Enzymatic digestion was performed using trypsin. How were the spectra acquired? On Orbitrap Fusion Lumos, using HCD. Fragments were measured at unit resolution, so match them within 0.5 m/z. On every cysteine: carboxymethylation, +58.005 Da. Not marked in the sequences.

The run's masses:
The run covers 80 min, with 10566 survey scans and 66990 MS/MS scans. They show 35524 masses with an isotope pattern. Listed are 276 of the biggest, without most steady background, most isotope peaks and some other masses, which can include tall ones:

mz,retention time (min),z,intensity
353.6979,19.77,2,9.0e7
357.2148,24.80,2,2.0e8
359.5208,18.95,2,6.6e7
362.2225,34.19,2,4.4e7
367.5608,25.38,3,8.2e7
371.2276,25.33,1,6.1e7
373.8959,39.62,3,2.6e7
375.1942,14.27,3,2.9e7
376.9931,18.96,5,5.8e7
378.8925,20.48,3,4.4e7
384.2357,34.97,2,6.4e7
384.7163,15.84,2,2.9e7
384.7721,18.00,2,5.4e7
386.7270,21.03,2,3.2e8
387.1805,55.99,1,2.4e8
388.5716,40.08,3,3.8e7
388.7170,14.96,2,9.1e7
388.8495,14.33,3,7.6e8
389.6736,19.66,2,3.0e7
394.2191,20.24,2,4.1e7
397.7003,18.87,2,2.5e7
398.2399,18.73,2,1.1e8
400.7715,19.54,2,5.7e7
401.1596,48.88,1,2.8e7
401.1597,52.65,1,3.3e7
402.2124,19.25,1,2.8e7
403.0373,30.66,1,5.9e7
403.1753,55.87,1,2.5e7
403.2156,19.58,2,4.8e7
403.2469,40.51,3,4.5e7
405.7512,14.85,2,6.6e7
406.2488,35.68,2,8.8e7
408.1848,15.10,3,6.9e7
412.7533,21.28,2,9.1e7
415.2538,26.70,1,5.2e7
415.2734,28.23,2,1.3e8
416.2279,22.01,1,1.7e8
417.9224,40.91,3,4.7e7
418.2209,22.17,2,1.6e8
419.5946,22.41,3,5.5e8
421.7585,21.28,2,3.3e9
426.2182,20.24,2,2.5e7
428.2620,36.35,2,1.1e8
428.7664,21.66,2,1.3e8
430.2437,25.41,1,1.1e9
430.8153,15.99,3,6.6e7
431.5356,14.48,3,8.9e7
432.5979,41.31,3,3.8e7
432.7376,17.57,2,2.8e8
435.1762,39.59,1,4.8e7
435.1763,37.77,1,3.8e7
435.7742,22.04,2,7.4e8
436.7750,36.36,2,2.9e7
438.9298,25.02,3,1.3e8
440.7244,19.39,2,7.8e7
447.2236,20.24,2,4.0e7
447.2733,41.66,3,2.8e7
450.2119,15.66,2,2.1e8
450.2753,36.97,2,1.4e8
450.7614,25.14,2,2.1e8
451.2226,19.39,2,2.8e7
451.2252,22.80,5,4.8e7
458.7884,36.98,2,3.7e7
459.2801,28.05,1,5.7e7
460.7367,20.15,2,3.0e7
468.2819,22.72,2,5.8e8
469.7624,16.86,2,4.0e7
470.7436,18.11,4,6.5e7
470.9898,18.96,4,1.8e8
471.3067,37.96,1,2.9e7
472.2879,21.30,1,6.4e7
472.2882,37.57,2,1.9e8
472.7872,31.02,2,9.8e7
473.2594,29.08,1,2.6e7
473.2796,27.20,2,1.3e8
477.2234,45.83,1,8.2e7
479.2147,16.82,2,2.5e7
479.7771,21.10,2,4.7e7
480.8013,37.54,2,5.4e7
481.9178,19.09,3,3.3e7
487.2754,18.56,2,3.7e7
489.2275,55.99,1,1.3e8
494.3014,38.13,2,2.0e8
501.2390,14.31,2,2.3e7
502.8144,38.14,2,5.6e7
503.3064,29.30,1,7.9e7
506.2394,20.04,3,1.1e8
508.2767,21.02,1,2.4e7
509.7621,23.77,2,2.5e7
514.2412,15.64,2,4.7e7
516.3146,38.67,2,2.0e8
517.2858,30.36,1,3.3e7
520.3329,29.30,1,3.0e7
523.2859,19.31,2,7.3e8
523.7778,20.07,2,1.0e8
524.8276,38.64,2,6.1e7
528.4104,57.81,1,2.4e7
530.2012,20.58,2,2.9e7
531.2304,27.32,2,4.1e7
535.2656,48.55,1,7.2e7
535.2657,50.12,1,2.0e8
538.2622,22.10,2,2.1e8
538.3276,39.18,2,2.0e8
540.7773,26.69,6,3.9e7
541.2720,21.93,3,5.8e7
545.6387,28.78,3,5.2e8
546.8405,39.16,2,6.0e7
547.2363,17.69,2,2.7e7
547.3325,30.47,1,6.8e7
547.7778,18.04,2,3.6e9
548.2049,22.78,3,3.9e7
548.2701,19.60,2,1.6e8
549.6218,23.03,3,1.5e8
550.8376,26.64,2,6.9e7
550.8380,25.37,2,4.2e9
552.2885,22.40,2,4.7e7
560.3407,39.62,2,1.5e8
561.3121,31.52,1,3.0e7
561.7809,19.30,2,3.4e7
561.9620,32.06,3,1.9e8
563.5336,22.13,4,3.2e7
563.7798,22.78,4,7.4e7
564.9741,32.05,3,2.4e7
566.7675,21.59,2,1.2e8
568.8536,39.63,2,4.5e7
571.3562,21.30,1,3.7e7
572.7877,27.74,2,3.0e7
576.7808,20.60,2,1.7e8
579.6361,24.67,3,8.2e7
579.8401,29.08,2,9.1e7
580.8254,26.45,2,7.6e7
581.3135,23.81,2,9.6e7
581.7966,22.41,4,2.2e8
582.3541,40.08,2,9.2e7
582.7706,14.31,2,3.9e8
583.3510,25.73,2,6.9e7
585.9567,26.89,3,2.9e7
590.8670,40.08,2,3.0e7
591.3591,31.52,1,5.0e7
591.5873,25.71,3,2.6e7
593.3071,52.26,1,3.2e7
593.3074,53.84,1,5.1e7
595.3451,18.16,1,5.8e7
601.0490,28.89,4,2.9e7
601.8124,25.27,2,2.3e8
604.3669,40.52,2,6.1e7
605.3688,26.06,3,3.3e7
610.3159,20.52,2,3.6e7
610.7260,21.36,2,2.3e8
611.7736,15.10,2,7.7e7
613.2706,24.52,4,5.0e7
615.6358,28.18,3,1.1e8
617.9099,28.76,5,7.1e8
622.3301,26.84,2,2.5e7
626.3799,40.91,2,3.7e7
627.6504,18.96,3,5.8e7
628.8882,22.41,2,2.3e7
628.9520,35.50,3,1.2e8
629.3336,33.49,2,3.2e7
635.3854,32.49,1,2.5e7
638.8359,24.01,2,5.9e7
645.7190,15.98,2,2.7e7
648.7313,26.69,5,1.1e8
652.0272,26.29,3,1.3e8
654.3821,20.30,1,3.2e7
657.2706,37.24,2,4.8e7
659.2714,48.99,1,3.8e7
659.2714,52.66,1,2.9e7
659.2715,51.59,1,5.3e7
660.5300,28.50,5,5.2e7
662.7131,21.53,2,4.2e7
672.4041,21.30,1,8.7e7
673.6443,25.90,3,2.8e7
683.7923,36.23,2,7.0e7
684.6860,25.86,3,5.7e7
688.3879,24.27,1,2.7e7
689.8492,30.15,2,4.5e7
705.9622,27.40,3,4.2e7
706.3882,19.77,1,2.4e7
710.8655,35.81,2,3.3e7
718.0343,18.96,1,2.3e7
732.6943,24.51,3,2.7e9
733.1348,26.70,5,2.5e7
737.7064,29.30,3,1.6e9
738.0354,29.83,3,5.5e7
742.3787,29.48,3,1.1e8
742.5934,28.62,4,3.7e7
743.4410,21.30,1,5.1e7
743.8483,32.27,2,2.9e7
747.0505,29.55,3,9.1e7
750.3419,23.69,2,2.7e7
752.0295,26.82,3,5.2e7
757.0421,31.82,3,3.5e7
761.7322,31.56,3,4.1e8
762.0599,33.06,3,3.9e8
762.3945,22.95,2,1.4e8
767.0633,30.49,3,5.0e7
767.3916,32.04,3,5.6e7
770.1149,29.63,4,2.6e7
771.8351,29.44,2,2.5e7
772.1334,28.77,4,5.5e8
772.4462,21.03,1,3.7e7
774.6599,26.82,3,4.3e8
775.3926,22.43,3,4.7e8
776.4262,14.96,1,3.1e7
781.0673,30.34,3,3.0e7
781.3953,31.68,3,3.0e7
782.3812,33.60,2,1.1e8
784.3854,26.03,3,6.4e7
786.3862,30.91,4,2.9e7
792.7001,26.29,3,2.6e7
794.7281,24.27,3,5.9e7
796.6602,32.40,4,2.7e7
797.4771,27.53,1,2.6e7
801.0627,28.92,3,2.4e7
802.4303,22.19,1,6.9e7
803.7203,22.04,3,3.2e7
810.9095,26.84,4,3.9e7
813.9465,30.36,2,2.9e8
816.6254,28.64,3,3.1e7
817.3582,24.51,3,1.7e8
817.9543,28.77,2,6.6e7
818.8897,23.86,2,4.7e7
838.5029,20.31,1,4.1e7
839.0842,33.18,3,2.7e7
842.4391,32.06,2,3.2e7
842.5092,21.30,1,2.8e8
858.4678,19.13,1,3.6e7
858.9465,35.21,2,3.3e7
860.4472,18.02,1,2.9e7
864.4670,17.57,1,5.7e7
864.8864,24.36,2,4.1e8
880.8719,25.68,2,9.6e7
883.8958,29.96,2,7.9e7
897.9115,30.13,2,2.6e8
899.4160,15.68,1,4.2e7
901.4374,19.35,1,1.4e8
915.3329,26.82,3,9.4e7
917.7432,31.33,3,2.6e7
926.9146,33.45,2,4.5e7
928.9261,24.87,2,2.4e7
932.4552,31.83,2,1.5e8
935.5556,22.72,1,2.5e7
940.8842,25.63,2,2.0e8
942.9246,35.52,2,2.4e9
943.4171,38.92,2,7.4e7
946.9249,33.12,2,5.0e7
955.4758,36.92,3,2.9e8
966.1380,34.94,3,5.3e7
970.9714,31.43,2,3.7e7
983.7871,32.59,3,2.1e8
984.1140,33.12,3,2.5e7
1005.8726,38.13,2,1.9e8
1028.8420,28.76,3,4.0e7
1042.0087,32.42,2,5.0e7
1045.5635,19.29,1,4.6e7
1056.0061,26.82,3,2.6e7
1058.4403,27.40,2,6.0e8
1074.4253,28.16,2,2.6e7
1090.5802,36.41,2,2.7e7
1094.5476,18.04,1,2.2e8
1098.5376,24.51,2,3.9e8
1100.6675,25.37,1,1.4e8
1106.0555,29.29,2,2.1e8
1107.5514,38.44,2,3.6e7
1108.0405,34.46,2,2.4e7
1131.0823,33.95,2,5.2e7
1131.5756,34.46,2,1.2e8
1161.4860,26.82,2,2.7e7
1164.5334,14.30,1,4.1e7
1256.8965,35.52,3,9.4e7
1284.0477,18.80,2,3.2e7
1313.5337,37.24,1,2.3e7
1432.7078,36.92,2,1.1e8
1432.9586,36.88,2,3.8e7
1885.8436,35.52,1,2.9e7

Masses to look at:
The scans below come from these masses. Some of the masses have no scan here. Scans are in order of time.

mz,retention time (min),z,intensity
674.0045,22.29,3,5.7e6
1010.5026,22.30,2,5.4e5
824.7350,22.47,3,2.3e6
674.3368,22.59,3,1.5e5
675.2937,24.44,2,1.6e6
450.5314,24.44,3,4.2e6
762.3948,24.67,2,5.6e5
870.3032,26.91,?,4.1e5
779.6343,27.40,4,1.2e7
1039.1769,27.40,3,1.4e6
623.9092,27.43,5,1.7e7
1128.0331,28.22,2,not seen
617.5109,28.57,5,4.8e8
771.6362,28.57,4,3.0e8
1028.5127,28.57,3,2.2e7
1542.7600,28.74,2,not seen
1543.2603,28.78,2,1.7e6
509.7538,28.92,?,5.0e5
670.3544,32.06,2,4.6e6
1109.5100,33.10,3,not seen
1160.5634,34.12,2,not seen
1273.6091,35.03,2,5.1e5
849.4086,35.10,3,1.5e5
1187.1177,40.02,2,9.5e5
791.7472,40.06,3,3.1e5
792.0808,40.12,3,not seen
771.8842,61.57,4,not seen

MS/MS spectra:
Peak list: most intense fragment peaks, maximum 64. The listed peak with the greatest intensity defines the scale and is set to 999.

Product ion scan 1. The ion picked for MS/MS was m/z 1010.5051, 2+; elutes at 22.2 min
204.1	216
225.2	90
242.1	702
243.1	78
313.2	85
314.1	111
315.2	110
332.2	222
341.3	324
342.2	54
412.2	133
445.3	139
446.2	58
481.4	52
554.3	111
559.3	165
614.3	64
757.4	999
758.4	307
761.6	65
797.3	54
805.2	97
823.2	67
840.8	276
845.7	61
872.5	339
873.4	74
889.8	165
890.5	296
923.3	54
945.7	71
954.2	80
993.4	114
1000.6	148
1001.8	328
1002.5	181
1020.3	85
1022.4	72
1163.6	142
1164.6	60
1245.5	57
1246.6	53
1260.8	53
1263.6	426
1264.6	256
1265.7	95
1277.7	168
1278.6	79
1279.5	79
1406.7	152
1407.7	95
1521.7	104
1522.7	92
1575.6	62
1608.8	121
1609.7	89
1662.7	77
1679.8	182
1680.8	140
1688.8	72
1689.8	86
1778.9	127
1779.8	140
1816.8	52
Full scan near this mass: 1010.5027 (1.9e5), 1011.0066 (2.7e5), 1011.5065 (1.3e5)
Proposed peptides: {"LQVASDENYKDPTNLQGK": "99%"}
Peak labels: 204.1 (y2), 225.2 (b2-NH3), 242.1 (b2), 313.2 (a3), 314.1 (y3-H2O), 332.2 (y3), 341.3 (b3), 412.2 (b4), 445.3 (y4), 481.4 (b5-H2O), 559.3 (y5), 614.3 (b6), 757.4 (y7), 758.4 (y7 isotope), 761.6 (y13(2+)), 805.2 (y14(2+)), 872.5 (y8), 873.4 (y8 isotope), 889.8 (y16(2+)), 954.2 (y17(2+)), 1000.6 (y9), 1001.8 (p-H2O(2+)), 1163.6 (y10), 1164.6 (y10 isotope), 1245.5 (b11-H2O), 1260.8 (y11-NH3), 1263.6 (b11), 1264.6 (b11 isotope), 1277.7 (y11), 1278.6 (y11 isotope), 1406.7 (y12), 1407.7 (y12 isotope), 1521.7 (y13), 1522.7 (y13 isotope), 1575.6 (b14), 1608.8 (y14), 1609.7 (y14 isotope), 1662.7 (y15-NH3), 1679.8 (y15), 1680.8 (y15 isotope), 1688.8 (b15), 1689.8 (b15 isotope), 1778.9 (y16), 1779.8 (y16 isotope), 1816.8 (b16)

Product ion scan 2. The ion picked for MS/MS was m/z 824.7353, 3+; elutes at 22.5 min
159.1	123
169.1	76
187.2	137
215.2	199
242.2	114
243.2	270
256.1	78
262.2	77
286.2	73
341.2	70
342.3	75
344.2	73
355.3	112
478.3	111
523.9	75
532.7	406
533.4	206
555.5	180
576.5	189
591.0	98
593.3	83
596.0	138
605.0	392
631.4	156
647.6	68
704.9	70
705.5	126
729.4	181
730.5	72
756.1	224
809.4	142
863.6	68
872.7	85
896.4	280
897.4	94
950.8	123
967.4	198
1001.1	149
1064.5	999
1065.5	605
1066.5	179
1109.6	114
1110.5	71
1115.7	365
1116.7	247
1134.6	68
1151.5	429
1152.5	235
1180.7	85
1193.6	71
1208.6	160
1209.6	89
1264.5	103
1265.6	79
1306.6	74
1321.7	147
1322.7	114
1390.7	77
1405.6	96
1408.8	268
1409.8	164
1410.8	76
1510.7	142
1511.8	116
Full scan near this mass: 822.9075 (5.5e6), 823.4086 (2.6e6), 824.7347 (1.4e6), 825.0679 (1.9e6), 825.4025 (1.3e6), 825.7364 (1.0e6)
Proposed peptides: {"LETTQRPGPEVLSPASSEDSESR": "99%"}
Peak labels: 215.2 (a2), 243.2 (b2), 262.2 (y2), 344.2 (b3), 478.3 (y4), 532.7 (y10(2+)), 555.5 (b10(2+)), 576.5 (y11(2+)), 593.3 (y5), 596.0 (b11-H2O(2+)), 605.0 (b11(2+)), 704.9 (b13(2+)), 729.4 (b6), 730.5 (b6 isotope), 809.4 (y7), 863.6 (y17-H2O(2+)), 872.7 (y17(2+)), 896.4 (y8), 897.4 (y8 isotope), 950.8 (y18(2+)), 967.4 (y9), 1064.5 (y10), 1065.5 (y10 isotope), 1109.6 (b10), 1110.5 (b10 isotope), 1115.7 (y21(2+)), 1134.6 (y11-NH3), 1151.5 (y11), 1152.5 (y11 isotope), 1208.6 (b11), 1209.6 (b11 isotope), 1264.5 (y12), 1265.6 (y12 isotope), 1321.7 (b12), 1322.7 (b12 isotope), 1390.7 (b13-H2O), 1408.8 (b13), 1409.8 (b13 isotope)

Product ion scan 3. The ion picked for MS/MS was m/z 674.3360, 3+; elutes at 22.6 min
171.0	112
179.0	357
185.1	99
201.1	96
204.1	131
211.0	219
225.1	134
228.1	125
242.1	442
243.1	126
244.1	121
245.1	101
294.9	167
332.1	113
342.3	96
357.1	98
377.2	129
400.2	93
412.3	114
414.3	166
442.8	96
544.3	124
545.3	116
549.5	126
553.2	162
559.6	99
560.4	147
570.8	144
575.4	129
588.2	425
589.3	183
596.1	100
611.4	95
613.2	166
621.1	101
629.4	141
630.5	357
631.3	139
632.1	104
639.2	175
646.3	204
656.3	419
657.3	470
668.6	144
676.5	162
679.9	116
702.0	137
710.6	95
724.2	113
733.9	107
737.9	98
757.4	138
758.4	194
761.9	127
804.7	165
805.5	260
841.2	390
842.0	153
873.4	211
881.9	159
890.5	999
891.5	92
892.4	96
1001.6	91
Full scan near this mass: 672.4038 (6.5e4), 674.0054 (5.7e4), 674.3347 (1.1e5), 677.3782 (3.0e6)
Against scan 1, this peptide measures about 0.99 Da heavier. Recurring here: scan 1's b2, b4, y2, y3, y13(2+) and y14(2+).
Proposed peptides: {"LQVASDENYKDPTN(+0.98)LQGK": "80%", "LQVASDENYKDPTNLQ(+0.98)GK": "10%"}
Peak labels under the best match: 204.1 (y2), 225.1 (b2-NH3), 242.1 (b2), 332.1 (y3), 412.3 (b4), 560.4 (y5), 668.6 (p-H2O(3+)), 758.4 (y7), 761.9 (y13(2+)), 805.5 (y14(2+)), 841.2 (y15(2+)), 873.4 (y8), 890.5 (y16(2+)), 1001.6 (y9)

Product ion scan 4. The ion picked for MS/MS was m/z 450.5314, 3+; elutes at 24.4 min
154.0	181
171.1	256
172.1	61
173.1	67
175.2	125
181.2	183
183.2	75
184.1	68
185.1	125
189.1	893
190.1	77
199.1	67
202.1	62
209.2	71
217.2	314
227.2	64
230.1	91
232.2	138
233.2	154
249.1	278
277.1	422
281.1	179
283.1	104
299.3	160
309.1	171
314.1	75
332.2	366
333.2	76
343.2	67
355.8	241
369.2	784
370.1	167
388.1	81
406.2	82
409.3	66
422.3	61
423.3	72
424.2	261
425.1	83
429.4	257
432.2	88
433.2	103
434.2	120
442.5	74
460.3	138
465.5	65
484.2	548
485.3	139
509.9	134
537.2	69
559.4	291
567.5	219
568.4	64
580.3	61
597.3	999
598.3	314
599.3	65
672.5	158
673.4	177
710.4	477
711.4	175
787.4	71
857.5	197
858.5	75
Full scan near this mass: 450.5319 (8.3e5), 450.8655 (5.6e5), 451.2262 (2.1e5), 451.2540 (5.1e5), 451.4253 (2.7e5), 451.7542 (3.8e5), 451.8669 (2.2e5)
Proposed peptides: {"SEDCFILDHGR": "99%"}
Peak labels: 175.2 (y1), 185.1 (y3(2+)), 189.1 (a2), 199.1 (b2-H2O), 217.2 (b2), 232.2 (y2), 299.3 (y5(2+)), 314.1 (b3-H2O), 332.2 (b3), 355.8 (y6(2+)), 369.2 (y3), 370.1 (y3 isotope), 429.4 (y7(2+)), 434.2 (b7(2+)), 484.2 (y4), 485.3 (y4 isotope), 509.9 (y8(2+)), 567.5 (y9(2+)), 597.3 (y5), 598.3 (y5 isotope), 710.4 (y6), 711.4 (y6 isotope), 857.5 (y7), 858.5 (y7 isotope)

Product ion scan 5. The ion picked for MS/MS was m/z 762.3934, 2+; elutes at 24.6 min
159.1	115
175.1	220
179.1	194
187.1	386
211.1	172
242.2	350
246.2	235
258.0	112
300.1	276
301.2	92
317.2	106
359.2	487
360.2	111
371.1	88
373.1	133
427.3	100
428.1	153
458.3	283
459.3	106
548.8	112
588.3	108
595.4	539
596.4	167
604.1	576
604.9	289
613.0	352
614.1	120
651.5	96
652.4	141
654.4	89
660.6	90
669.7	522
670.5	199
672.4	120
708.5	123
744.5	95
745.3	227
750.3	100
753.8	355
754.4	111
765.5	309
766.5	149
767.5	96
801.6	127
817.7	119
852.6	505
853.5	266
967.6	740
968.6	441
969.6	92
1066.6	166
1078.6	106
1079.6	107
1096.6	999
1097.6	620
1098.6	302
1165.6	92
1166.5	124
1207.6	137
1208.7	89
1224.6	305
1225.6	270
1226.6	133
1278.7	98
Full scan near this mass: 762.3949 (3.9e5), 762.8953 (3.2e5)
Proposed peptides: {"GELQEDSGLHVLAR": "99%"}
Peak labels: 159.1 (a2), 175.1 (y1), 187.1 (b2), 246.2 (y2), 300.1 (b3), 359.2 (y3), 360.2 (y3 isotope), 428.1 (b4), 458.3 (y4), 459.3 (y4 isotope), 548.8 (y10(2+)), 595.4 (y5), 596.4 (y5 isotope), 613.0 (y11(2+)), 669.7 (y12(2+)), 672.4 (b6), 708.5 (y6), 753.8 (p-H2O(2+)), 765.5 (y7), 766.5 (y7 isotope), 852.6 (y8), 853.5 (y8 isotope), 967.6 (y9), 968.6 (y9 isotope), 1066.6 (b10), 1078.6 (y10-H2O), 1079.6 (y10-NH3), 1096.6 (y10), 1097.6 (y10 isotope), 1165.6 (b11), 1207.6 (y11-NH3), 1208.7 (y11-NH3 isotope), 1224.6 (y11), 1225.6 (y11 isotope), 1278.7 (b12)

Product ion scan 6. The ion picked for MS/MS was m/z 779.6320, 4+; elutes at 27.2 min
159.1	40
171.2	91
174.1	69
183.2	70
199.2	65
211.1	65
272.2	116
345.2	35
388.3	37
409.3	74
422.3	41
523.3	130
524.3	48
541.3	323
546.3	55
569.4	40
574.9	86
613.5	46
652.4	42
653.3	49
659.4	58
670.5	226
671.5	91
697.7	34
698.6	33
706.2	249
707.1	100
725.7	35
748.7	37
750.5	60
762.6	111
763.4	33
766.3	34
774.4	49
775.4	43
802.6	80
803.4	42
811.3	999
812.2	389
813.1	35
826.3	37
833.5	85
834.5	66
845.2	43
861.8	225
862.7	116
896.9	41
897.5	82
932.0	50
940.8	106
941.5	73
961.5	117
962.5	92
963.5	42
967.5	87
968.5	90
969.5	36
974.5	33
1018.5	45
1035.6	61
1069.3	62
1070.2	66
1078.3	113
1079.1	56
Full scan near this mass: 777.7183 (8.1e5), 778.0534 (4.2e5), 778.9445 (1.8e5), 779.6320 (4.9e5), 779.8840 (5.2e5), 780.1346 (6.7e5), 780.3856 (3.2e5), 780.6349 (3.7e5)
Proposed peptides: {"TPPAGVFYQGW(+31.99)SATPIANGSLGHDIHHPR": "90%"}
Peak labels: 171.2 (a2), 199.2 (b2), 272.2 (y2), 409.3 (y3), 523.3 (b6), 524.3 (b6 isotope), 541.3 (y9(2+) or y15(3+)), 546.3 (y4), 574.9 (y16(3+)), 613.5 (y11(2+)), 652.4 (b7-H2O), 659.4 (y5), 670.5 (y12(2+) or b7), 706.2 (y13(2+)), 762.6 (y14(2+)), 774.4 (y6), 811.3 (y15(2+)), 833.5 (b8), 861.8 (y16(2+)), 940.8 (y18(2+)), 961.5 (b9), 968.5 (y8), 969.5 (y8 isotope), 974.5 (b19(2+)), 1018.5 (b10), 1078.3 (y20(2+))

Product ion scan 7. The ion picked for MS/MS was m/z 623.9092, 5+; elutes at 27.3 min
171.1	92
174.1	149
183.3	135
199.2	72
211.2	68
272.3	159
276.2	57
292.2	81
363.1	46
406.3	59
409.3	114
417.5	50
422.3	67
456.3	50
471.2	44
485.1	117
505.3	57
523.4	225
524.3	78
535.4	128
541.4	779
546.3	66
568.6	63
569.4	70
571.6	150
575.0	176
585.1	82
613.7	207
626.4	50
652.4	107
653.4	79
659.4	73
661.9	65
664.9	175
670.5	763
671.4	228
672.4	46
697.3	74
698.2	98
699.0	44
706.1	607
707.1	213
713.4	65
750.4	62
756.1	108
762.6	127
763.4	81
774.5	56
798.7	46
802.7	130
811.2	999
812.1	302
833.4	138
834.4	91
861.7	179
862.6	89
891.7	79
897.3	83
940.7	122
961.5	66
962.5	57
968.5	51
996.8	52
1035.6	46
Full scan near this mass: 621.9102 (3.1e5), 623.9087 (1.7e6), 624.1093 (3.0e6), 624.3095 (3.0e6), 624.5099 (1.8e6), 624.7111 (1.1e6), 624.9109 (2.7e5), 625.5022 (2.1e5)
Same neutral mass as scan 6, in a different charge state and at about the same time. Shared peaks include scan 6's y8, y11(2+), y13(2+), y14(2+), y15(2+), y16(2+), y16(3+) and y18(2+).
Proposed peptides: {"TPPAGVFYQGW(+31.99)SATPIANGSLGHDIHHPR": "85%", "anything else": "15%"}
Peak labels: 171.1 (a2), 199.2 (b2), 272.3 (y2), 406.3 (b5-H2O), 409.3 (y3), 485.1 (y8(2+)), 505.3 (b6-H2O), 523.4 (b6), 524.3 (b6 isotope), 541.4 (y9(2+) or y15(3+)), 546.3 (y4), 575.0 (y16(3+)), 585.1 (y10(2+)), 613.7 (y11(2+)), 652.4 (b7-H2O), 659.4 (y5), 670.5 (b7), 671.4 (b7 isotope), 706.1 (y13(2+)), 762.6 (y14(2+)), 774.5 (y6), 811.2 (y15(2+)), 833.4 (b8), 834.4 (b8 isotope), 861.7 (y16(2+)), 897.3 (y17(2+)), 940.7 (y18(2+)), 961.5 (b9), 968.5 (y8)

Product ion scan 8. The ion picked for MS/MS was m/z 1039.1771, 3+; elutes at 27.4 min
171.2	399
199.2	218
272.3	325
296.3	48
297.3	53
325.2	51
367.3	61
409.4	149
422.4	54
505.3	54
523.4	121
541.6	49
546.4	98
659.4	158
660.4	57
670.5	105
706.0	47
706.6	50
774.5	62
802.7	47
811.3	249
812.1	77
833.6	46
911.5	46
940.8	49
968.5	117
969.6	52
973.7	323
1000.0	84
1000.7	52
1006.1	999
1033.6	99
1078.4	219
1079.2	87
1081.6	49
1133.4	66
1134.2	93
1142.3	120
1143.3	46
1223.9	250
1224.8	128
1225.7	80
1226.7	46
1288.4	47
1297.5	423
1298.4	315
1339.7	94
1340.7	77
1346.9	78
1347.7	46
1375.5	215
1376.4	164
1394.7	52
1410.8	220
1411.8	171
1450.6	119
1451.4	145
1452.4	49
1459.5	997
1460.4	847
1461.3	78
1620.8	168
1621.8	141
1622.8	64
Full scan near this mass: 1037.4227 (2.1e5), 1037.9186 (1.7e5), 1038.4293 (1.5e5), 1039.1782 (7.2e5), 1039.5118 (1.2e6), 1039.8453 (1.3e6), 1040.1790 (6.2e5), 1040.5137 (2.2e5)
The same neutral mass as scan 7, in a different charge state and at about the same time. Shared peaks include scan 7's y2, y3, y4, y5, y6, y8, y13(2+) and y15(2+).
Proposed peptides: {"TPPAGVFYQGW(+31.99)SATPIANGSLGHDIHHPR": "80%", "anything else": "20%"}
Peak labels: 171.2 (a2), 199.2 (b2), 272.3 (y2), 296.3 (b3), 367.3 (b4), 409.4 (y3), 505.3 (b6-H2O), 523.4 (b6), 541.6 (y9(2+)), 546.4 (y4), 659.4 (y5), 660.4 (y5 isotope), 670.5 (b7), 706.0 (y13(2+)), 774.5 (y6), 811.3 (y15(2+)), 833.6 (b8), 911.5 (y7), 968.5 (y8), 969.6 (y8 isotope), 1000.7 (b10-H2O), 1033.6 (p-H2O(3+)), 1078.4 (y20(2+)), 1081.6 (y9), 1142.3 (y21(2+)), 1223.9 (y22(2+)), 1297.5 (y23(2+)), 1339.7 (y12), 1340.7 (y12 isotope), 1346.9 (y24(2+)), 1375.5 (y25(2+)), 1394.7 (b13), 1410.8 (y13 or y26(2+)), 1459.5 (y27(2+)), 1620.8 (y15), 1621.8 (y15 isotope)

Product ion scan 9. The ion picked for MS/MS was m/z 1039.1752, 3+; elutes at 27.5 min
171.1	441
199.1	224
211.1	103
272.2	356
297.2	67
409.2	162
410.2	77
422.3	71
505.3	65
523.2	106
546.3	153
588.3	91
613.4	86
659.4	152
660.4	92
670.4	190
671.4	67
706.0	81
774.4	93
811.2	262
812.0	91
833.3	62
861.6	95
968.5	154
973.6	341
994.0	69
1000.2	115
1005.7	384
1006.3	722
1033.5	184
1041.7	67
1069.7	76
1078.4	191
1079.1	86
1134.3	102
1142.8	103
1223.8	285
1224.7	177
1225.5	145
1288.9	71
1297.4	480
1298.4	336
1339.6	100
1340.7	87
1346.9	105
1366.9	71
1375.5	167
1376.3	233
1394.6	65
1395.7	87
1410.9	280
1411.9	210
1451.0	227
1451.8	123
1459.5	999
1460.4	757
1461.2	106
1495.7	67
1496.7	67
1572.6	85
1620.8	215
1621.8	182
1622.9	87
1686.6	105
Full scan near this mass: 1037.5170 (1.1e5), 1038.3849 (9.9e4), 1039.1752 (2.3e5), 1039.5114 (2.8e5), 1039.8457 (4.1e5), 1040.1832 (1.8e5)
The same neutral mass as scan 6, in a different charge state and at about the same time. The peaks in common include that scan's y5, y6, y8, y11(2+), y13(2+), y15(2+), y16(2+) and y20(2+).
Proposed peptides: {"TPPAGVFYQGW(+31.99)SATPIANGSLGHDIHHPR": "75%", "anything else": "25%"}
Peak labels: 171.1 (a2), 199.1 (b2), 272.2 (y2), 409.2 (y3), 505.3 (b6-H2O), 523.2 (b6), 546.3 (y4), 613.4 (y11(2+)), 659.4 (y5), 670.4 (b7 or y12(2+)), 706.0 (y13(2+)), 774.4 (y6), 811.2 (y15(2+)), 833.3 (b8), 861.6 (y16(2+)), 968.5 (y8), 973.6 (y27(3+)), 1005.7 (y28(3+)), 1033.5 (p-H2O(3+)), 1078.4 (y20(2+)), 1223.8 (y22(2+)), 1297.4 (y23(2+)), 1339.6 (y12), 1340.7 (y12 isotope), 1346.9 (y24(2+)), 1375.5 (y25(2+)), 1394.6 (b13), 1410.9 (y26(2+) or y13), 1459.5 (y27(2+)), 1495.7 (b14), 1496.7 (b14 isotope), 1620.8 (y15), 1621.8 (y15 isotope)

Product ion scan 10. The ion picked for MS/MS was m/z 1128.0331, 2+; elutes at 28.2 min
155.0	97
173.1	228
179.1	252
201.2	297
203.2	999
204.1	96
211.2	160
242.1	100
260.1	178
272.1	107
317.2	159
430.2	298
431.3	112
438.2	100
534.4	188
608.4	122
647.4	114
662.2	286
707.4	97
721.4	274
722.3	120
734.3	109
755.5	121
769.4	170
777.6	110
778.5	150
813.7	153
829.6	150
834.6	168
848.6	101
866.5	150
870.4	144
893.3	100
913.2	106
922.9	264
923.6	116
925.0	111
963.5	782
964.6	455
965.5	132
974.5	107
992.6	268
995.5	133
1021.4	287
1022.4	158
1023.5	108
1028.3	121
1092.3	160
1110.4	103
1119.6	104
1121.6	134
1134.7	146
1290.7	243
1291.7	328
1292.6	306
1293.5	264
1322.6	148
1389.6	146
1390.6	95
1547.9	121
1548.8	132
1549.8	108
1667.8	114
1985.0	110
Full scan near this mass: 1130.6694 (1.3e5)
Proposed peptides: {"TVAPSTCSKPTCPPPELLGGPS": "90%"}
Peak labels: 173.1 (a2), 201.2 (b2), 203.2 (y2), 242.1 (y3-H2O), 260.1 (y3), 272.1 (b3), 317.2 (y4), 430.2 (y5), 431.3 (y5 isotope), 438.2 (b5-H2O), 769.4 (y8), 866.5 (y9), 963.5 (y10), 964.6 (y10 isotope), 992.6 (y19(2+)), 1322.6 (y13), 1389.6 (b13), 1390.6 (b13 isotope)

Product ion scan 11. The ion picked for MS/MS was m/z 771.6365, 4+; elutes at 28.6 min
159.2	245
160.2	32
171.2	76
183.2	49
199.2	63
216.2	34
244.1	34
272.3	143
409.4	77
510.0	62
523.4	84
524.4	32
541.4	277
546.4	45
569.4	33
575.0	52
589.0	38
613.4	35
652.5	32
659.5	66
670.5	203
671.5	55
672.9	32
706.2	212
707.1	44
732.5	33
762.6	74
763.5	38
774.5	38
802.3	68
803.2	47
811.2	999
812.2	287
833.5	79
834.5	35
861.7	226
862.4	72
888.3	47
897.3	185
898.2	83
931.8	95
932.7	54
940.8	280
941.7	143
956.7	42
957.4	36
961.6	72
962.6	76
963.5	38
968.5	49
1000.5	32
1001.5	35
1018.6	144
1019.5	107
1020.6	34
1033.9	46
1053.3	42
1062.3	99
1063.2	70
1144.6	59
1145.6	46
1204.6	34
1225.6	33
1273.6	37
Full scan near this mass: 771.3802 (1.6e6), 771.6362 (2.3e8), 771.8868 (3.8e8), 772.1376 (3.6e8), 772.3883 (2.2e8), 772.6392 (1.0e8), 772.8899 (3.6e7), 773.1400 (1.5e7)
Relative to scan 6, this peptide measures about 31.98 Da lighter. Shared peaks include scan 6's y6, y8, y11(2+), y13(2+), y14(2+), y15(2+), y16(2+) and y18(2+). Moved by the same mass, divided by the ion's charge: that scan's y20(2+) to 1062.3.
Proposed peptides: {"TPPAGVFYQGWSATPIANGSLGHDIHHPR": "98%"}
Peak labels: 159.2 (immonium W), 171.2 (a2), 199.2 (b2), 272.3 (y2), 409.4 (y3), 523.4 (b6), 524.4 (b6 isotope), 541.4 (y9(2+) or y15(3+)), 546.4 (y4), 613.4 (y11(2+)), 652.5 (b7-H2O), 659.5 (y5), 670.5 (b7 or y12(2+)), 706.2 (y13(2+)), 732.5 (b14(2+)), 762.6 (y14(2+)), 774.5 (y6), 811.2 (y15(2+)), 833.5 (b8), 834.5 (b8 isotope), 861.7 (y16(2+)), 897.3 (y17(2+)), 931.8 (y18-H2O(2+)), 940.8 (y18(2+)), 961.6 (b9), 968.5 (y8), 1000.5 (b10-H2O), 1001.5 (b10-NH3), 1018.6 (b10), 1019.5 (b10 isotope), 1062.3 (y20(2+)), 1225.6 (y11)

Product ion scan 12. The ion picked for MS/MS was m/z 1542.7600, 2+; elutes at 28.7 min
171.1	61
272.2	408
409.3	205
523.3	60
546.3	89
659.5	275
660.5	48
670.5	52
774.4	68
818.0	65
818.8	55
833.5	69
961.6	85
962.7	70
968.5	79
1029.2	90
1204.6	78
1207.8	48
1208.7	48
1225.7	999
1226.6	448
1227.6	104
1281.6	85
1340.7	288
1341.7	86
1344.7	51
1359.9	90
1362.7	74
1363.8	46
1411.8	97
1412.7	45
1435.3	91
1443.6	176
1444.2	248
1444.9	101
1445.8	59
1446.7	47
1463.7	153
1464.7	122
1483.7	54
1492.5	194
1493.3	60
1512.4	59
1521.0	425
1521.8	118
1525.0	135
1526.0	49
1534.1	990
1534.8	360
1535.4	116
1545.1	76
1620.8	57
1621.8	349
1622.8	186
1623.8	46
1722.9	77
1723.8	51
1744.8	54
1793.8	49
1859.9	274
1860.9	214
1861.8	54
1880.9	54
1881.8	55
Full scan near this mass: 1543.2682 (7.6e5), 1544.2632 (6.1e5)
Against scan 11, the neutral mass is about 0.99 Da heavier. Recurring here: that scan's b9, y2, y3, y4, y5, y6, y8 and y11.
Proposed peptides: {"TPPAGVFYQGWSATPIAN(+0.98)GSLGHDIHHPR": "98%"}
Peak labels: 171.1 (a2), 272.2 (y2), 409.3 (y3), 523.3 (b6), 546.3 (y4), 659.5 (y5), 660.5 (y5 isotope), 670.5 (b7), 774.4 (y6), 833.5 (b8), 961.6 (b9), 968.5 (y8), 1204.6 (b11), 1225.7 (y11), 1226.6 (y11 isotope), 1281.6 (y23(2+)), 1340.7 (y12), 1341.7 (y12 isotope), 1344.7 (b13-H2O), 1359.9 (y25(2+)), 1362.7 (b13), 1363.8 (b13 isotope), 1411.8 (y13), 1412.7 (y13 isotope), 1443.6 (y27(2+)), 1463.7 (b14), 1464.7 (b14 isotope), 1492.5 (y28(2+)), 1525.0 (y14), 1526.0 (y14 isotope), 1534.1 (p-H2O(2+)), 1621.8 (y15), 1622.8 (y15 isotope), 1722.9 (y16), 1723.8 (y16 isotope), 1744.8 (b17), 1793.8 (y17), 1859.9 (b18), 1860.9 (b18 isotope), 1880.9 (y18), 1881.8 (y18 isotope)

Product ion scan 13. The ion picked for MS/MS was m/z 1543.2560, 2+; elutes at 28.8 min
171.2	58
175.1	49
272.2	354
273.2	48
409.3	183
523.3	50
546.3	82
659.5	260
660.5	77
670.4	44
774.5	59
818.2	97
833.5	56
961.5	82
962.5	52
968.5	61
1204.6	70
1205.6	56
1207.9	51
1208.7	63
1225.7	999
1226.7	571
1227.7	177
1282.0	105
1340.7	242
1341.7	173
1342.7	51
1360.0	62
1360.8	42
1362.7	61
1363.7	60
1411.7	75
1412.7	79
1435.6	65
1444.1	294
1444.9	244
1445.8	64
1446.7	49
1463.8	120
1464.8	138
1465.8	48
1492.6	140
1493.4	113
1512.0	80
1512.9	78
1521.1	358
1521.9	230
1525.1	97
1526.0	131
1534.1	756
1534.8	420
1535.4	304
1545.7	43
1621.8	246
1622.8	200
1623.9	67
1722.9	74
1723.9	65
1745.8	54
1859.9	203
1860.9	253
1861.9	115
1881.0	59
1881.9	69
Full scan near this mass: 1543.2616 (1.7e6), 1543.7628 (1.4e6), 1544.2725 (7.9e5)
Proposed peptides: {"TPPAGVFYQGWSATPIAN(+0.98)GSLGHDIHHPR isolated at M+1": "70%", "TPPAGVFYQ(+0.98)GWSATPIAN(+0.98)GSLGHDIHHPR": "15%", "anything else": "15%"}
Peak labels under the best match: 171.2 (a2), 175.1 (y1), 272.2 (y2), 409.3 (y3), 523.3 (b6), 546.3 (y4), 659.5 (y5), 660.5 (y5 isotope), 670.4 (b7), 774.5 (y6), 833.5 (b8), 961.5 (b9), 962.5 (b9 isotope), 968.5 (y8), 1204.6 (b11), 1205.6 (b11 isotope), 1225.7 (y11), 1226.7 (y11 isotope), 1282.0 (y23(2+)), 1340.7 (y12), 1341.7 (y12 isotope), 1362.7 (b13), 1363.7 (b13 isotope), 1411.7 (y13), 1412.7 (y13 isotope), 1444.1 (y27(2+)), 1463.8 (b14), 1464.8 (b14 isotope), 1492.6 (y28(2+)), 1534.1 (p-H2O(2+)), 1621.8 (y15), 1622.8 (y15 isotope), 1722.9 (y16), 1723.9 (y16 isotope), 1859.9 (b18), 1860.9 (b18 isotope), 1881.0 (y18), 1881.9 (y18 isotope)

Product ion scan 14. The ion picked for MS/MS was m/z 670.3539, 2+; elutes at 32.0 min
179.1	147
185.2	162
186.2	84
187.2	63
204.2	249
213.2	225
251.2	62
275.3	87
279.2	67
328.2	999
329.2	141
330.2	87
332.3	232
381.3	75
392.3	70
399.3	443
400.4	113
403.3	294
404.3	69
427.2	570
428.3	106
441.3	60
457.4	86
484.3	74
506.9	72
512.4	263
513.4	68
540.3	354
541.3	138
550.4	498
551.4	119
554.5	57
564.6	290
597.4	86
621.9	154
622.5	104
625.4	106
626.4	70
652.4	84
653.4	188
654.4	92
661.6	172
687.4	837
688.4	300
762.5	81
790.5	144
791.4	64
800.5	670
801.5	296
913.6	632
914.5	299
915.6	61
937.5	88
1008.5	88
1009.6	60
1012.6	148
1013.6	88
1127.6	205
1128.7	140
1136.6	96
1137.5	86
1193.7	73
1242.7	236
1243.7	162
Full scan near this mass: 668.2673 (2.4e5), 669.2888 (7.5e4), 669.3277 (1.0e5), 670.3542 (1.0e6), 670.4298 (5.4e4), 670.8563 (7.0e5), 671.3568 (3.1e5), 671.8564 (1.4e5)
Proposed peptides: {"PDDVLLHFAGAGK": "99%"}
Peak labels: 185.2 (a2), 204.2 (y2), 213.2 (b2), 275.3 (y3), 328.2 (b3), 332.3 (y4), 399.3 (a4), 403.3 (y5), 404.3 (y5 isotope), 427.2 (b4), 428.3 (b4 isotope), 457.4 (y9(2+)), 506.9 (y10(2+)), 512.4 (a5), 540.3 (b5), 541.3 (b5 isotope), 550.4 (y6), 551.4 (y6 isotope), 564.6 (y11(2+)), 597.4 (b12(2+)), 621.9 (y12(2+)), 625.4 (a6), 653.4 (b6), 654.4 (b6 isotope), 661.6 (p-H2O(2+)), 687.4 (y7), 688.4 (y7 isotope), 762.5 (a7), 790.5 (b7), 791.4 (b7 isotope), 800.5 (y8), 801.5 (y8 isotope), 913.6 (y9), 914.5 (y9 isotope), 937.5 (b8), 1008.5 (b9), 1009.6 (b9 isotope), 1012.6 (y10), 1013.6 (y10 isotope), 1127.6 (y11), 1128.7 (y11 isotope), 1136.6 (b11), 1137.5 (b11 isotope), 1193.7 (b12), 1242.7 (y12), 1243.7 (y12 isotope)

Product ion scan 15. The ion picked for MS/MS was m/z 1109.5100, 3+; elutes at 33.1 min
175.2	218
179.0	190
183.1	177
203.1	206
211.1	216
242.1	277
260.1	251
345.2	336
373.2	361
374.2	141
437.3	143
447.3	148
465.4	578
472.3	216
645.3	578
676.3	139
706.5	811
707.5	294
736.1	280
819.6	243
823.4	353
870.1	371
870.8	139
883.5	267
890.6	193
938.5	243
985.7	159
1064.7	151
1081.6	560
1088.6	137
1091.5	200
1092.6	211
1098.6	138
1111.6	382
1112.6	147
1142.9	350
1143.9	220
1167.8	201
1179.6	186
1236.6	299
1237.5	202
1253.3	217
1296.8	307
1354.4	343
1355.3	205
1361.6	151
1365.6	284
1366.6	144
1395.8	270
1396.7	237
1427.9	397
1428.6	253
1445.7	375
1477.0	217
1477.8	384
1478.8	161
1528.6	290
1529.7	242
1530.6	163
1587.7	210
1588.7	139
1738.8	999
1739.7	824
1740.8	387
Proposed peptides: {"ATSNVFAMFDQSQ(+0.98)IQEFKEAFNM(+15.99)IDQNR": "15%", "ATSNVFAMFDQ(+0.98)SQIQEFKEAFNM(+15.99)IDQNR": "10%", "anything else": "75%"}
Peak labels under the best match: 175.2 (y1), 242.1 (b3-H2O), 260.1 (b3), 645.3 (y5), 1179.6 (y19(2+)), 1236.6 (y10-NH3), 1237.5 (y10-NH3 isotope), 1253.3 (y20(2+) or y10), 1354.4 (y22(2+)), 1427.9 (y23(2+)), 1428.6 (b13), 1477.0 (y24(2+)), 1528.6 (y12), 1529.7 (y12 isotope)

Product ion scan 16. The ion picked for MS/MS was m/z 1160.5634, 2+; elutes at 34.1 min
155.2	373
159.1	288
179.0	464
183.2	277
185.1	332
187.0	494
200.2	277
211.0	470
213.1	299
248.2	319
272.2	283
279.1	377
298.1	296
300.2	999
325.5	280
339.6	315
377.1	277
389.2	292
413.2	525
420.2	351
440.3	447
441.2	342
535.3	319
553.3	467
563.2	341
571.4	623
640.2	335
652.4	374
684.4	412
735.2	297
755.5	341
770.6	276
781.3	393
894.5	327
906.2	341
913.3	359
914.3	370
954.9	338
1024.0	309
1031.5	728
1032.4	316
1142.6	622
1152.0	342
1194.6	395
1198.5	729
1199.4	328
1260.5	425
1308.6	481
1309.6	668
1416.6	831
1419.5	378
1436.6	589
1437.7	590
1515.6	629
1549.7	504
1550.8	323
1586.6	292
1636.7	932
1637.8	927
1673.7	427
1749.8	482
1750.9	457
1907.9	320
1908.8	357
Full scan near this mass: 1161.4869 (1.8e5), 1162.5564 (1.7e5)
Proposed peptides: {"DALLSALSIQNYHLECNETK": "99%"}
Peak labels: 159.1 (a2), 187.0 (b2), 248.2 (y2), 272.2 (a3), 300.2 (b3), 377.1 (y3), 413.2 (b4), 553.3 (b6-H2O), 571.4 (b6), 652.4 (y5), 684.4 (b7), 770.6 (b14(2+)), 781.3 (y6), 894.5 (y7), 1031.5 (y8), 1032.4 (y8 isotope), 1194.6 (y9), 1308.6 (y10), 1436.6 (y11), 1437.7 (y11 isotope), 1549.7 (y12), 1550.8 (y12 isotope), 1636.7 (y13), 1637.8 (y13 isotope), 1749.8 (y14), 1750.9 (y14 isotope), 1907.9 (y16), 1908.8 (y16 isotope)

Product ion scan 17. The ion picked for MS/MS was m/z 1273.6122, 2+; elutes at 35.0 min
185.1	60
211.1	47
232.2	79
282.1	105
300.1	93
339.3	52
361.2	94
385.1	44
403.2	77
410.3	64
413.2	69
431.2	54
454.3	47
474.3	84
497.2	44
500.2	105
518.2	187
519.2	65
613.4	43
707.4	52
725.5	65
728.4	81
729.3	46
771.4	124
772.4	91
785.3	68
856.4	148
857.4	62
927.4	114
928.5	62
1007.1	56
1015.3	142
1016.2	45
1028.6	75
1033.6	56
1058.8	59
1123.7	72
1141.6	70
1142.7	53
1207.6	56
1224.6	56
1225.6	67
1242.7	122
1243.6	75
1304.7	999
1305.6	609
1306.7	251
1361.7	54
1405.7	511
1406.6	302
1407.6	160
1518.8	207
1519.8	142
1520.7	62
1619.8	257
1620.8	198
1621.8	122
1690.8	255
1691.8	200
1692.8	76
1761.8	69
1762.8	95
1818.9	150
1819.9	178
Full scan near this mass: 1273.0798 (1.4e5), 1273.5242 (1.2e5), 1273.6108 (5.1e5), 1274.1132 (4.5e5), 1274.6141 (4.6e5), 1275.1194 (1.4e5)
Proposed peptides: {"DPSMSPLGAATLTPSSTCPSLIEGR": "99%"}
Peak labels: 185.1 (a2), 232.2 (y2), 282.1 (b3-H2O), 300.1 (b3), 361.2 (y3), 403.2 (a4), 413.2 (b4-H2O), 431.2 (b4), 474.3 (y4), 500.2 (b5-H2O), 518.2 (b5), 519.2 (b5 isotope), 728.4 (b7), 729.3 (b7 isotope), 771.4 (y7), 785.3 (b8), 856.4 (b9), 857.4 (b9 isotope), 927.4 (b10), 928.5 (b10 isotope), 1015.3 (y20(2+)), 1028.6 (b11), 1033.6 (y9), 1058.8 (y21(2+)), 1123.7 (b12-H2O), 1141.6 (b12), 1142.7 (b12 isotope), 1207.6 (y11), 1224.6 (b13-H2O), 1225.6 (b13-NH3), 1242.7 (b13), 1243.6 (b13 isotope), 1304.7 (y12), 1305.6 (y12 isotope), 1405.7 (y13), 1406.6 (y13 isotope), 1518.8 (y14), 1519.8 (y14 isotope), 1619.8 (y15), 1620.8 (y15 isotope), 1690.8 (y16), 1691.8 (y16 isotope), 1761.8 (y17), 1818.9 (y18), 1819.9 (y18 isotope)

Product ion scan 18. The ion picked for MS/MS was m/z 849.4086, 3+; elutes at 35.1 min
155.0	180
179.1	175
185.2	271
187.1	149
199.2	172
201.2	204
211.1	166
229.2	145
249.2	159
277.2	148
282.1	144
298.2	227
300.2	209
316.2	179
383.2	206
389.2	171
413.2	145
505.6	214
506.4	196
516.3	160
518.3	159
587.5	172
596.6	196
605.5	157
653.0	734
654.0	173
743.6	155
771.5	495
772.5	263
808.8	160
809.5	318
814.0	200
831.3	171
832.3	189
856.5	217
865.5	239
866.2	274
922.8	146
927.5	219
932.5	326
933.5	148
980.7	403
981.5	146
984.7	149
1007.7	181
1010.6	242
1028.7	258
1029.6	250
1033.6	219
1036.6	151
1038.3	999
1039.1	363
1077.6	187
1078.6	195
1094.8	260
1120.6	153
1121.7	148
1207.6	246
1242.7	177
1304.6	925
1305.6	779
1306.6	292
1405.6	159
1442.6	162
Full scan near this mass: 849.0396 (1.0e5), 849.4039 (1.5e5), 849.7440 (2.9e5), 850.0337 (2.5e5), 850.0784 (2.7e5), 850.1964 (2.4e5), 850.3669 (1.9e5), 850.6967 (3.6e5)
Same neutral mass as scan 17, at another charge and at about the same time. Shared peaks include scan 17's b9, b10, b13, y7, y9, y11, y12 and y13.
Proposed peptides: {"DPSMSPLGAATLTPSSTCPSLIEGR": "99%"}
Peak labels: 185.2 (a2), 282.1 (b3-H2O), 300.2 (b3), 413.2 (b4-H2O), 518.3 (b5), 587.5 (y5), 653.0 (y12(2+)), 771.5 (y7), 772.5 (y7 isotope), 856.5 (b9), 927.5 (b10), 932.5 (y8), 933.5 (y8 isotope), 980.7 (b20(2+)), 1010.6 (b11-H2O), 1033.6 (y9), 1120.6 (y10), 1207.6 (y11), 1242.7 (b13), 1304.6 (y12), 1305.6 (y12 isotope), 1405.6 (y13)

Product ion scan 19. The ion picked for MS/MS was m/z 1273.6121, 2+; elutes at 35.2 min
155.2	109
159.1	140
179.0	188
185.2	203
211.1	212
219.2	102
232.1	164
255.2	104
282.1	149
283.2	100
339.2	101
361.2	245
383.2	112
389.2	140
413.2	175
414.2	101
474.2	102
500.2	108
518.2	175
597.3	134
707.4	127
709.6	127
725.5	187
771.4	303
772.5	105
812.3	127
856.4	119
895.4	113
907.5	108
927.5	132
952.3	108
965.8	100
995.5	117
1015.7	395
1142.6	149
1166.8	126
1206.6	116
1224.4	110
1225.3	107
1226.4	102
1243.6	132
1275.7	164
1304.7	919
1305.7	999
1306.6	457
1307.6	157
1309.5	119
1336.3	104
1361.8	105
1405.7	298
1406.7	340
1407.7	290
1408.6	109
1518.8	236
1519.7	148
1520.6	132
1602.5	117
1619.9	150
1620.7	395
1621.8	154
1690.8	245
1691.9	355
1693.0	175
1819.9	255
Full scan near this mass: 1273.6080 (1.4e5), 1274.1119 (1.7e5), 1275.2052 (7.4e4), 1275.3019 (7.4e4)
The same precursor as scan 17 and at about the same time. The peaks in common include that scan's y3, y4, y7, y12, y13, y14, y15 and y16.
Proposed peptides: {"DPSMSPLGAATLTPSSTCPSLIEGR": "90%"}
Peak labels: 185.2 (a2), 232.1 (y2), 282.1 (b3-H2O), 361.2 (y3), 413.2 (b4-H2O), 474.2 (y4), 500.2 (b5-H2O), 518.2 (b5), 597.3 (b6-H2O), 771.4 (y7), 772.5 (y7 isotope), 856.4 (b9), 927.5 (b10), 1304.7 (y12), 1405.7 (y13), 1518.8 (y14), 1519.7 (y14 isotope), 1619.9 (y15), 1690.8 (y16)

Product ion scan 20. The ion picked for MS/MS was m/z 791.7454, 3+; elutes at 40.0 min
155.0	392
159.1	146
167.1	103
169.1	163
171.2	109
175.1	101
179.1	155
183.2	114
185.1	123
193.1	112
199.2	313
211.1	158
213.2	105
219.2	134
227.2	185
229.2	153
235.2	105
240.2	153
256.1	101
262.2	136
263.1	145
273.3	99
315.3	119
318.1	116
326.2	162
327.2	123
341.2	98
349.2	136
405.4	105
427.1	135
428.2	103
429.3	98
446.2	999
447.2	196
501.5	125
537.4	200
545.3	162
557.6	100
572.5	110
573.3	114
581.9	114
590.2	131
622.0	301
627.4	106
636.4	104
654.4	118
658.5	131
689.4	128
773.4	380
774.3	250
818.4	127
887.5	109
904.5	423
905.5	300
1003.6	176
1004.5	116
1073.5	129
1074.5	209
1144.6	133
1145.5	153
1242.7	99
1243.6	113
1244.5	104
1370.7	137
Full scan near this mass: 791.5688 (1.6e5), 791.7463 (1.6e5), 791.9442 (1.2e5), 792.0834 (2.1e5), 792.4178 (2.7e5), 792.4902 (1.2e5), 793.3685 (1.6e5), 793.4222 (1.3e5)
Proposed peptides: {"LLPLDTYVESPAAVMDLVPSDK": "99%"}
Peak labels: 175.1 (y3(2+)), 199.2 (a2), 227.2 (b2), 262.2 (y2), 273.3 (y5(2+)), 349.2 (y3), 446.2 (y4), 447.2 (y4 isotope), 545.3 (y5), 573.3 (y11(2+)), 622.0 (y12(2+)), 658.5 (y6), 773.4 (y7), 904.5 (y8), 905.5 (y8 isotope), 1003.6 (y9), 1004.5 (y9 isotope), 1074.5 (y10), 1145.5 (y11), 1242.7 (y12), 1370.7 (b13)

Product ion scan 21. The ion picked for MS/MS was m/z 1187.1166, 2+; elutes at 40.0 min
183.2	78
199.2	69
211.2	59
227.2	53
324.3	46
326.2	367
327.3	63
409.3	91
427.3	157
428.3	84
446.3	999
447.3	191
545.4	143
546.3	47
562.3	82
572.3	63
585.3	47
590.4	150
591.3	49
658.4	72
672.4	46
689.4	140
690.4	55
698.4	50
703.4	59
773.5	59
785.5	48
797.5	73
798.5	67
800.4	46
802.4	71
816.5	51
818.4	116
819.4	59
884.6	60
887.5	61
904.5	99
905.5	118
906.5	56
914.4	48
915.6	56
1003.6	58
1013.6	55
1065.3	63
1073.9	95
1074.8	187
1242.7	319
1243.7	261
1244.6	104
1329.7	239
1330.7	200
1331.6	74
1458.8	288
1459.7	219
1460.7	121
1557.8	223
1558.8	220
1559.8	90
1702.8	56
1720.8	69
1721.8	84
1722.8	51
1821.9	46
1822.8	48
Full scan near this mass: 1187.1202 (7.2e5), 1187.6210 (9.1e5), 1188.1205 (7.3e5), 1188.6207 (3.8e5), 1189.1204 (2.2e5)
The same neutral mass as scan 20, in a different charge state and at about the same time. The peaks in common include scan 20's b2, y4, y5, y6, y7, y8, y9 and y12.
Proposed peptides: {"LLPLDTYVESPAAVMDLVPSDK": "99%"}
Peak labels: 199.2 (a2), 227.2 (b2), 324.3 (b3), 409.3 (a4), 446.3 (y4), 447.3 (y4 isotope), 545.4 (y5), 546.3 (y5 isotope), 658.4 (y6), 773.5 (y7), 816.5 (b7), 904.5 (y8), 915.6 (b8), 1003.6 (y9), 1073.9 (y20(2+)), 1242.7 (y12), 1243.7 (y12 isotope), 1329.7 (y13), 1330.7 (y13 isotope), 1458.8 (y14), 1459.7 (y14 isotope), 1557.8 (y15), 1558.8 (y15 isotope), 1702.8 (y16-H2O), 1720.8 (y16), 1721.8 (y16 isotope), 1821.9 (y17), 1822.8 (y17 isotope)

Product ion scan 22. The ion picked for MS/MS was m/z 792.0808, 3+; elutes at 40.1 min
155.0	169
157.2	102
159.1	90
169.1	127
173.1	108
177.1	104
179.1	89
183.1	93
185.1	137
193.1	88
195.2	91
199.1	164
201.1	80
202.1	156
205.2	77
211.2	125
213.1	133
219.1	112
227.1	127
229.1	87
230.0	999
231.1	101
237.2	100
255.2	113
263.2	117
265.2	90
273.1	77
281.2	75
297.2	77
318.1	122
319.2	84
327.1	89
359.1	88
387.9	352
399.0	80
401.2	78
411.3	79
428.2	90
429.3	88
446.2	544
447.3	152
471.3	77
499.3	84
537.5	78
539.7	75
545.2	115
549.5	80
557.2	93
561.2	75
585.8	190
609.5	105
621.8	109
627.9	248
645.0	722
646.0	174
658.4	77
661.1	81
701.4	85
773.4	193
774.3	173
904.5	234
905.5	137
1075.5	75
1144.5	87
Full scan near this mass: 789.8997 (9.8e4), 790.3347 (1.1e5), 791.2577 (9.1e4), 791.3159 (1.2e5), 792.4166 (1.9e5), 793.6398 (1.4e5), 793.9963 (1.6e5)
Proposed peptides: {"LLPLDTYVESPAAVMDLVPSDK isolated at M+1": "90%"}
Peak labels: 199.1 (a2), 227.1 (b2), 273.1 (y5(2+)), 428.2 (y4-H2O), 446.2 (y4), 447.3 (y4 isotope), 545.2 (y5), 621.8 (y12(2+)), 658.4 (y6), 773.4 (y7), 904.5 (y8), 905.5 (y8 isotope)

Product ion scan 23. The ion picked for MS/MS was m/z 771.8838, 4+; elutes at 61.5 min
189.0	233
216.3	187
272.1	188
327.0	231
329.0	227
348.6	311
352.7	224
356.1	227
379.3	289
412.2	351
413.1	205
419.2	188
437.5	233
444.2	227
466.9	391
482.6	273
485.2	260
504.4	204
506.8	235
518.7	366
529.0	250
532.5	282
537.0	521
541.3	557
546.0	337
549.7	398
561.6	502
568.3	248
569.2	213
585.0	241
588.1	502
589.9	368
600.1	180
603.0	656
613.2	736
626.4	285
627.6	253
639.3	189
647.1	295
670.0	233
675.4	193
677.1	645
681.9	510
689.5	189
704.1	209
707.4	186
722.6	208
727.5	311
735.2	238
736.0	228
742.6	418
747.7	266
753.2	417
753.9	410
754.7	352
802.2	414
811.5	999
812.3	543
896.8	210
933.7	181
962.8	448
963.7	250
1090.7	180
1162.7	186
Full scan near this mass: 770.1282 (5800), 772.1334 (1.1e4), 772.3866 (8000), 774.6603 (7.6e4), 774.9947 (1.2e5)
Proposed peptides: {"TPPAGVFYQGWSATPIAN(+0.98)GSLGHDIHHPR": "45%", "anything else": "55%"}
Peak labels: 272.1 (y2), 541.3 (y15(3+) or y9(2+)), 585.0 (y10(2+)), 811.5 (y15(2+))

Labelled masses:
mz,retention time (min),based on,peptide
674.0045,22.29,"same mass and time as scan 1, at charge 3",LQVASDENYKDPTNLQGK
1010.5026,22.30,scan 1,LQVASDENYKDPTNLQGK
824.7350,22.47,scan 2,LETTQRPGPEVLSPASSEDSESR
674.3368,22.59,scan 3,LQVASDENYKDPTN(+0.98)LQGK (site uncertain)
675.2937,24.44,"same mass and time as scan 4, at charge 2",SEDCFILDHGR
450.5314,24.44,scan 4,SEDCFILDHGR
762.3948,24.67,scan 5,GELQEDSGLHVLAR
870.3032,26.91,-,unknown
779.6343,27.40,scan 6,TPPAGVFYQGW(+31.99)SATPIANGSLGHDIHHPR
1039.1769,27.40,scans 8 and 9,TPPAGVFYQGW(+31.99)SATPIANGSLGHDIHHPR (uncertain)
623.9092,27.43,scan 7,TPPAGVFYQGW(+31.99)SATPIANGSLGHDIHHPR
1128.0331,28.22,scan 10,TVAPSTCSKPTCPPPELLGGPS
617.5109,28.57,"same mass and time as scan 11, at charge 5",TPPAGVFYQGWSATPIANGSLGHDIHHPR
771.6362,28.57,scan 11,TPPAGVFYQGWSATPIANGSLGHDIHHPR
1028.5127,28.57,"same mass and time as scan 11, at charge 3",TPPAGVFYQGWSATPIANGSLGHDIHHPR
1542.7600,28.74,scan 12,TPPAGVFYQGWSATPIAN(+0.98)GSLGHDIHHPR
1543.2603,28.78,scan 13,TPPAGVFYQGWSATPIAN(+0.98)GSLGHDIHHPR isolated at M+1 (uncertain)
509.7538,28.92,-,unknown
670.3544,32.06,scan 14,PDDVLLHFAGAGK
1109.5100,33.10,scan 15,ATSNVFAMFDQSQ(+0.98)IQEFKEAFNM(+15.99)IDQNR (only a guess)
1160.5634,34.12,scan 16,DALLSALSIQNYHLECNETK
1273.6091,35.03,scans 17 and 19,DPSMSPLGAATLTPSSTCPSLIEGR
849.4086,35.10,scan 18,DPSMSPLGAATLTPSSTCPSLIEGR
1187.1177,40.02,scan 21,LLPLDTYVESPAAVMDLVPSDK
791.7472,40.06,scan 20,LLPLDTYVESPAAVMDLVPSDK
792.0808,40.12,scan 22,LLPLDTYVESPAAVMDLVPSDK isolated at M+1
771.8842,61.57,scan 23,TPPAGVFYQGWSATPIAN(+0.98)GSLGHDIHHPR (only a guess)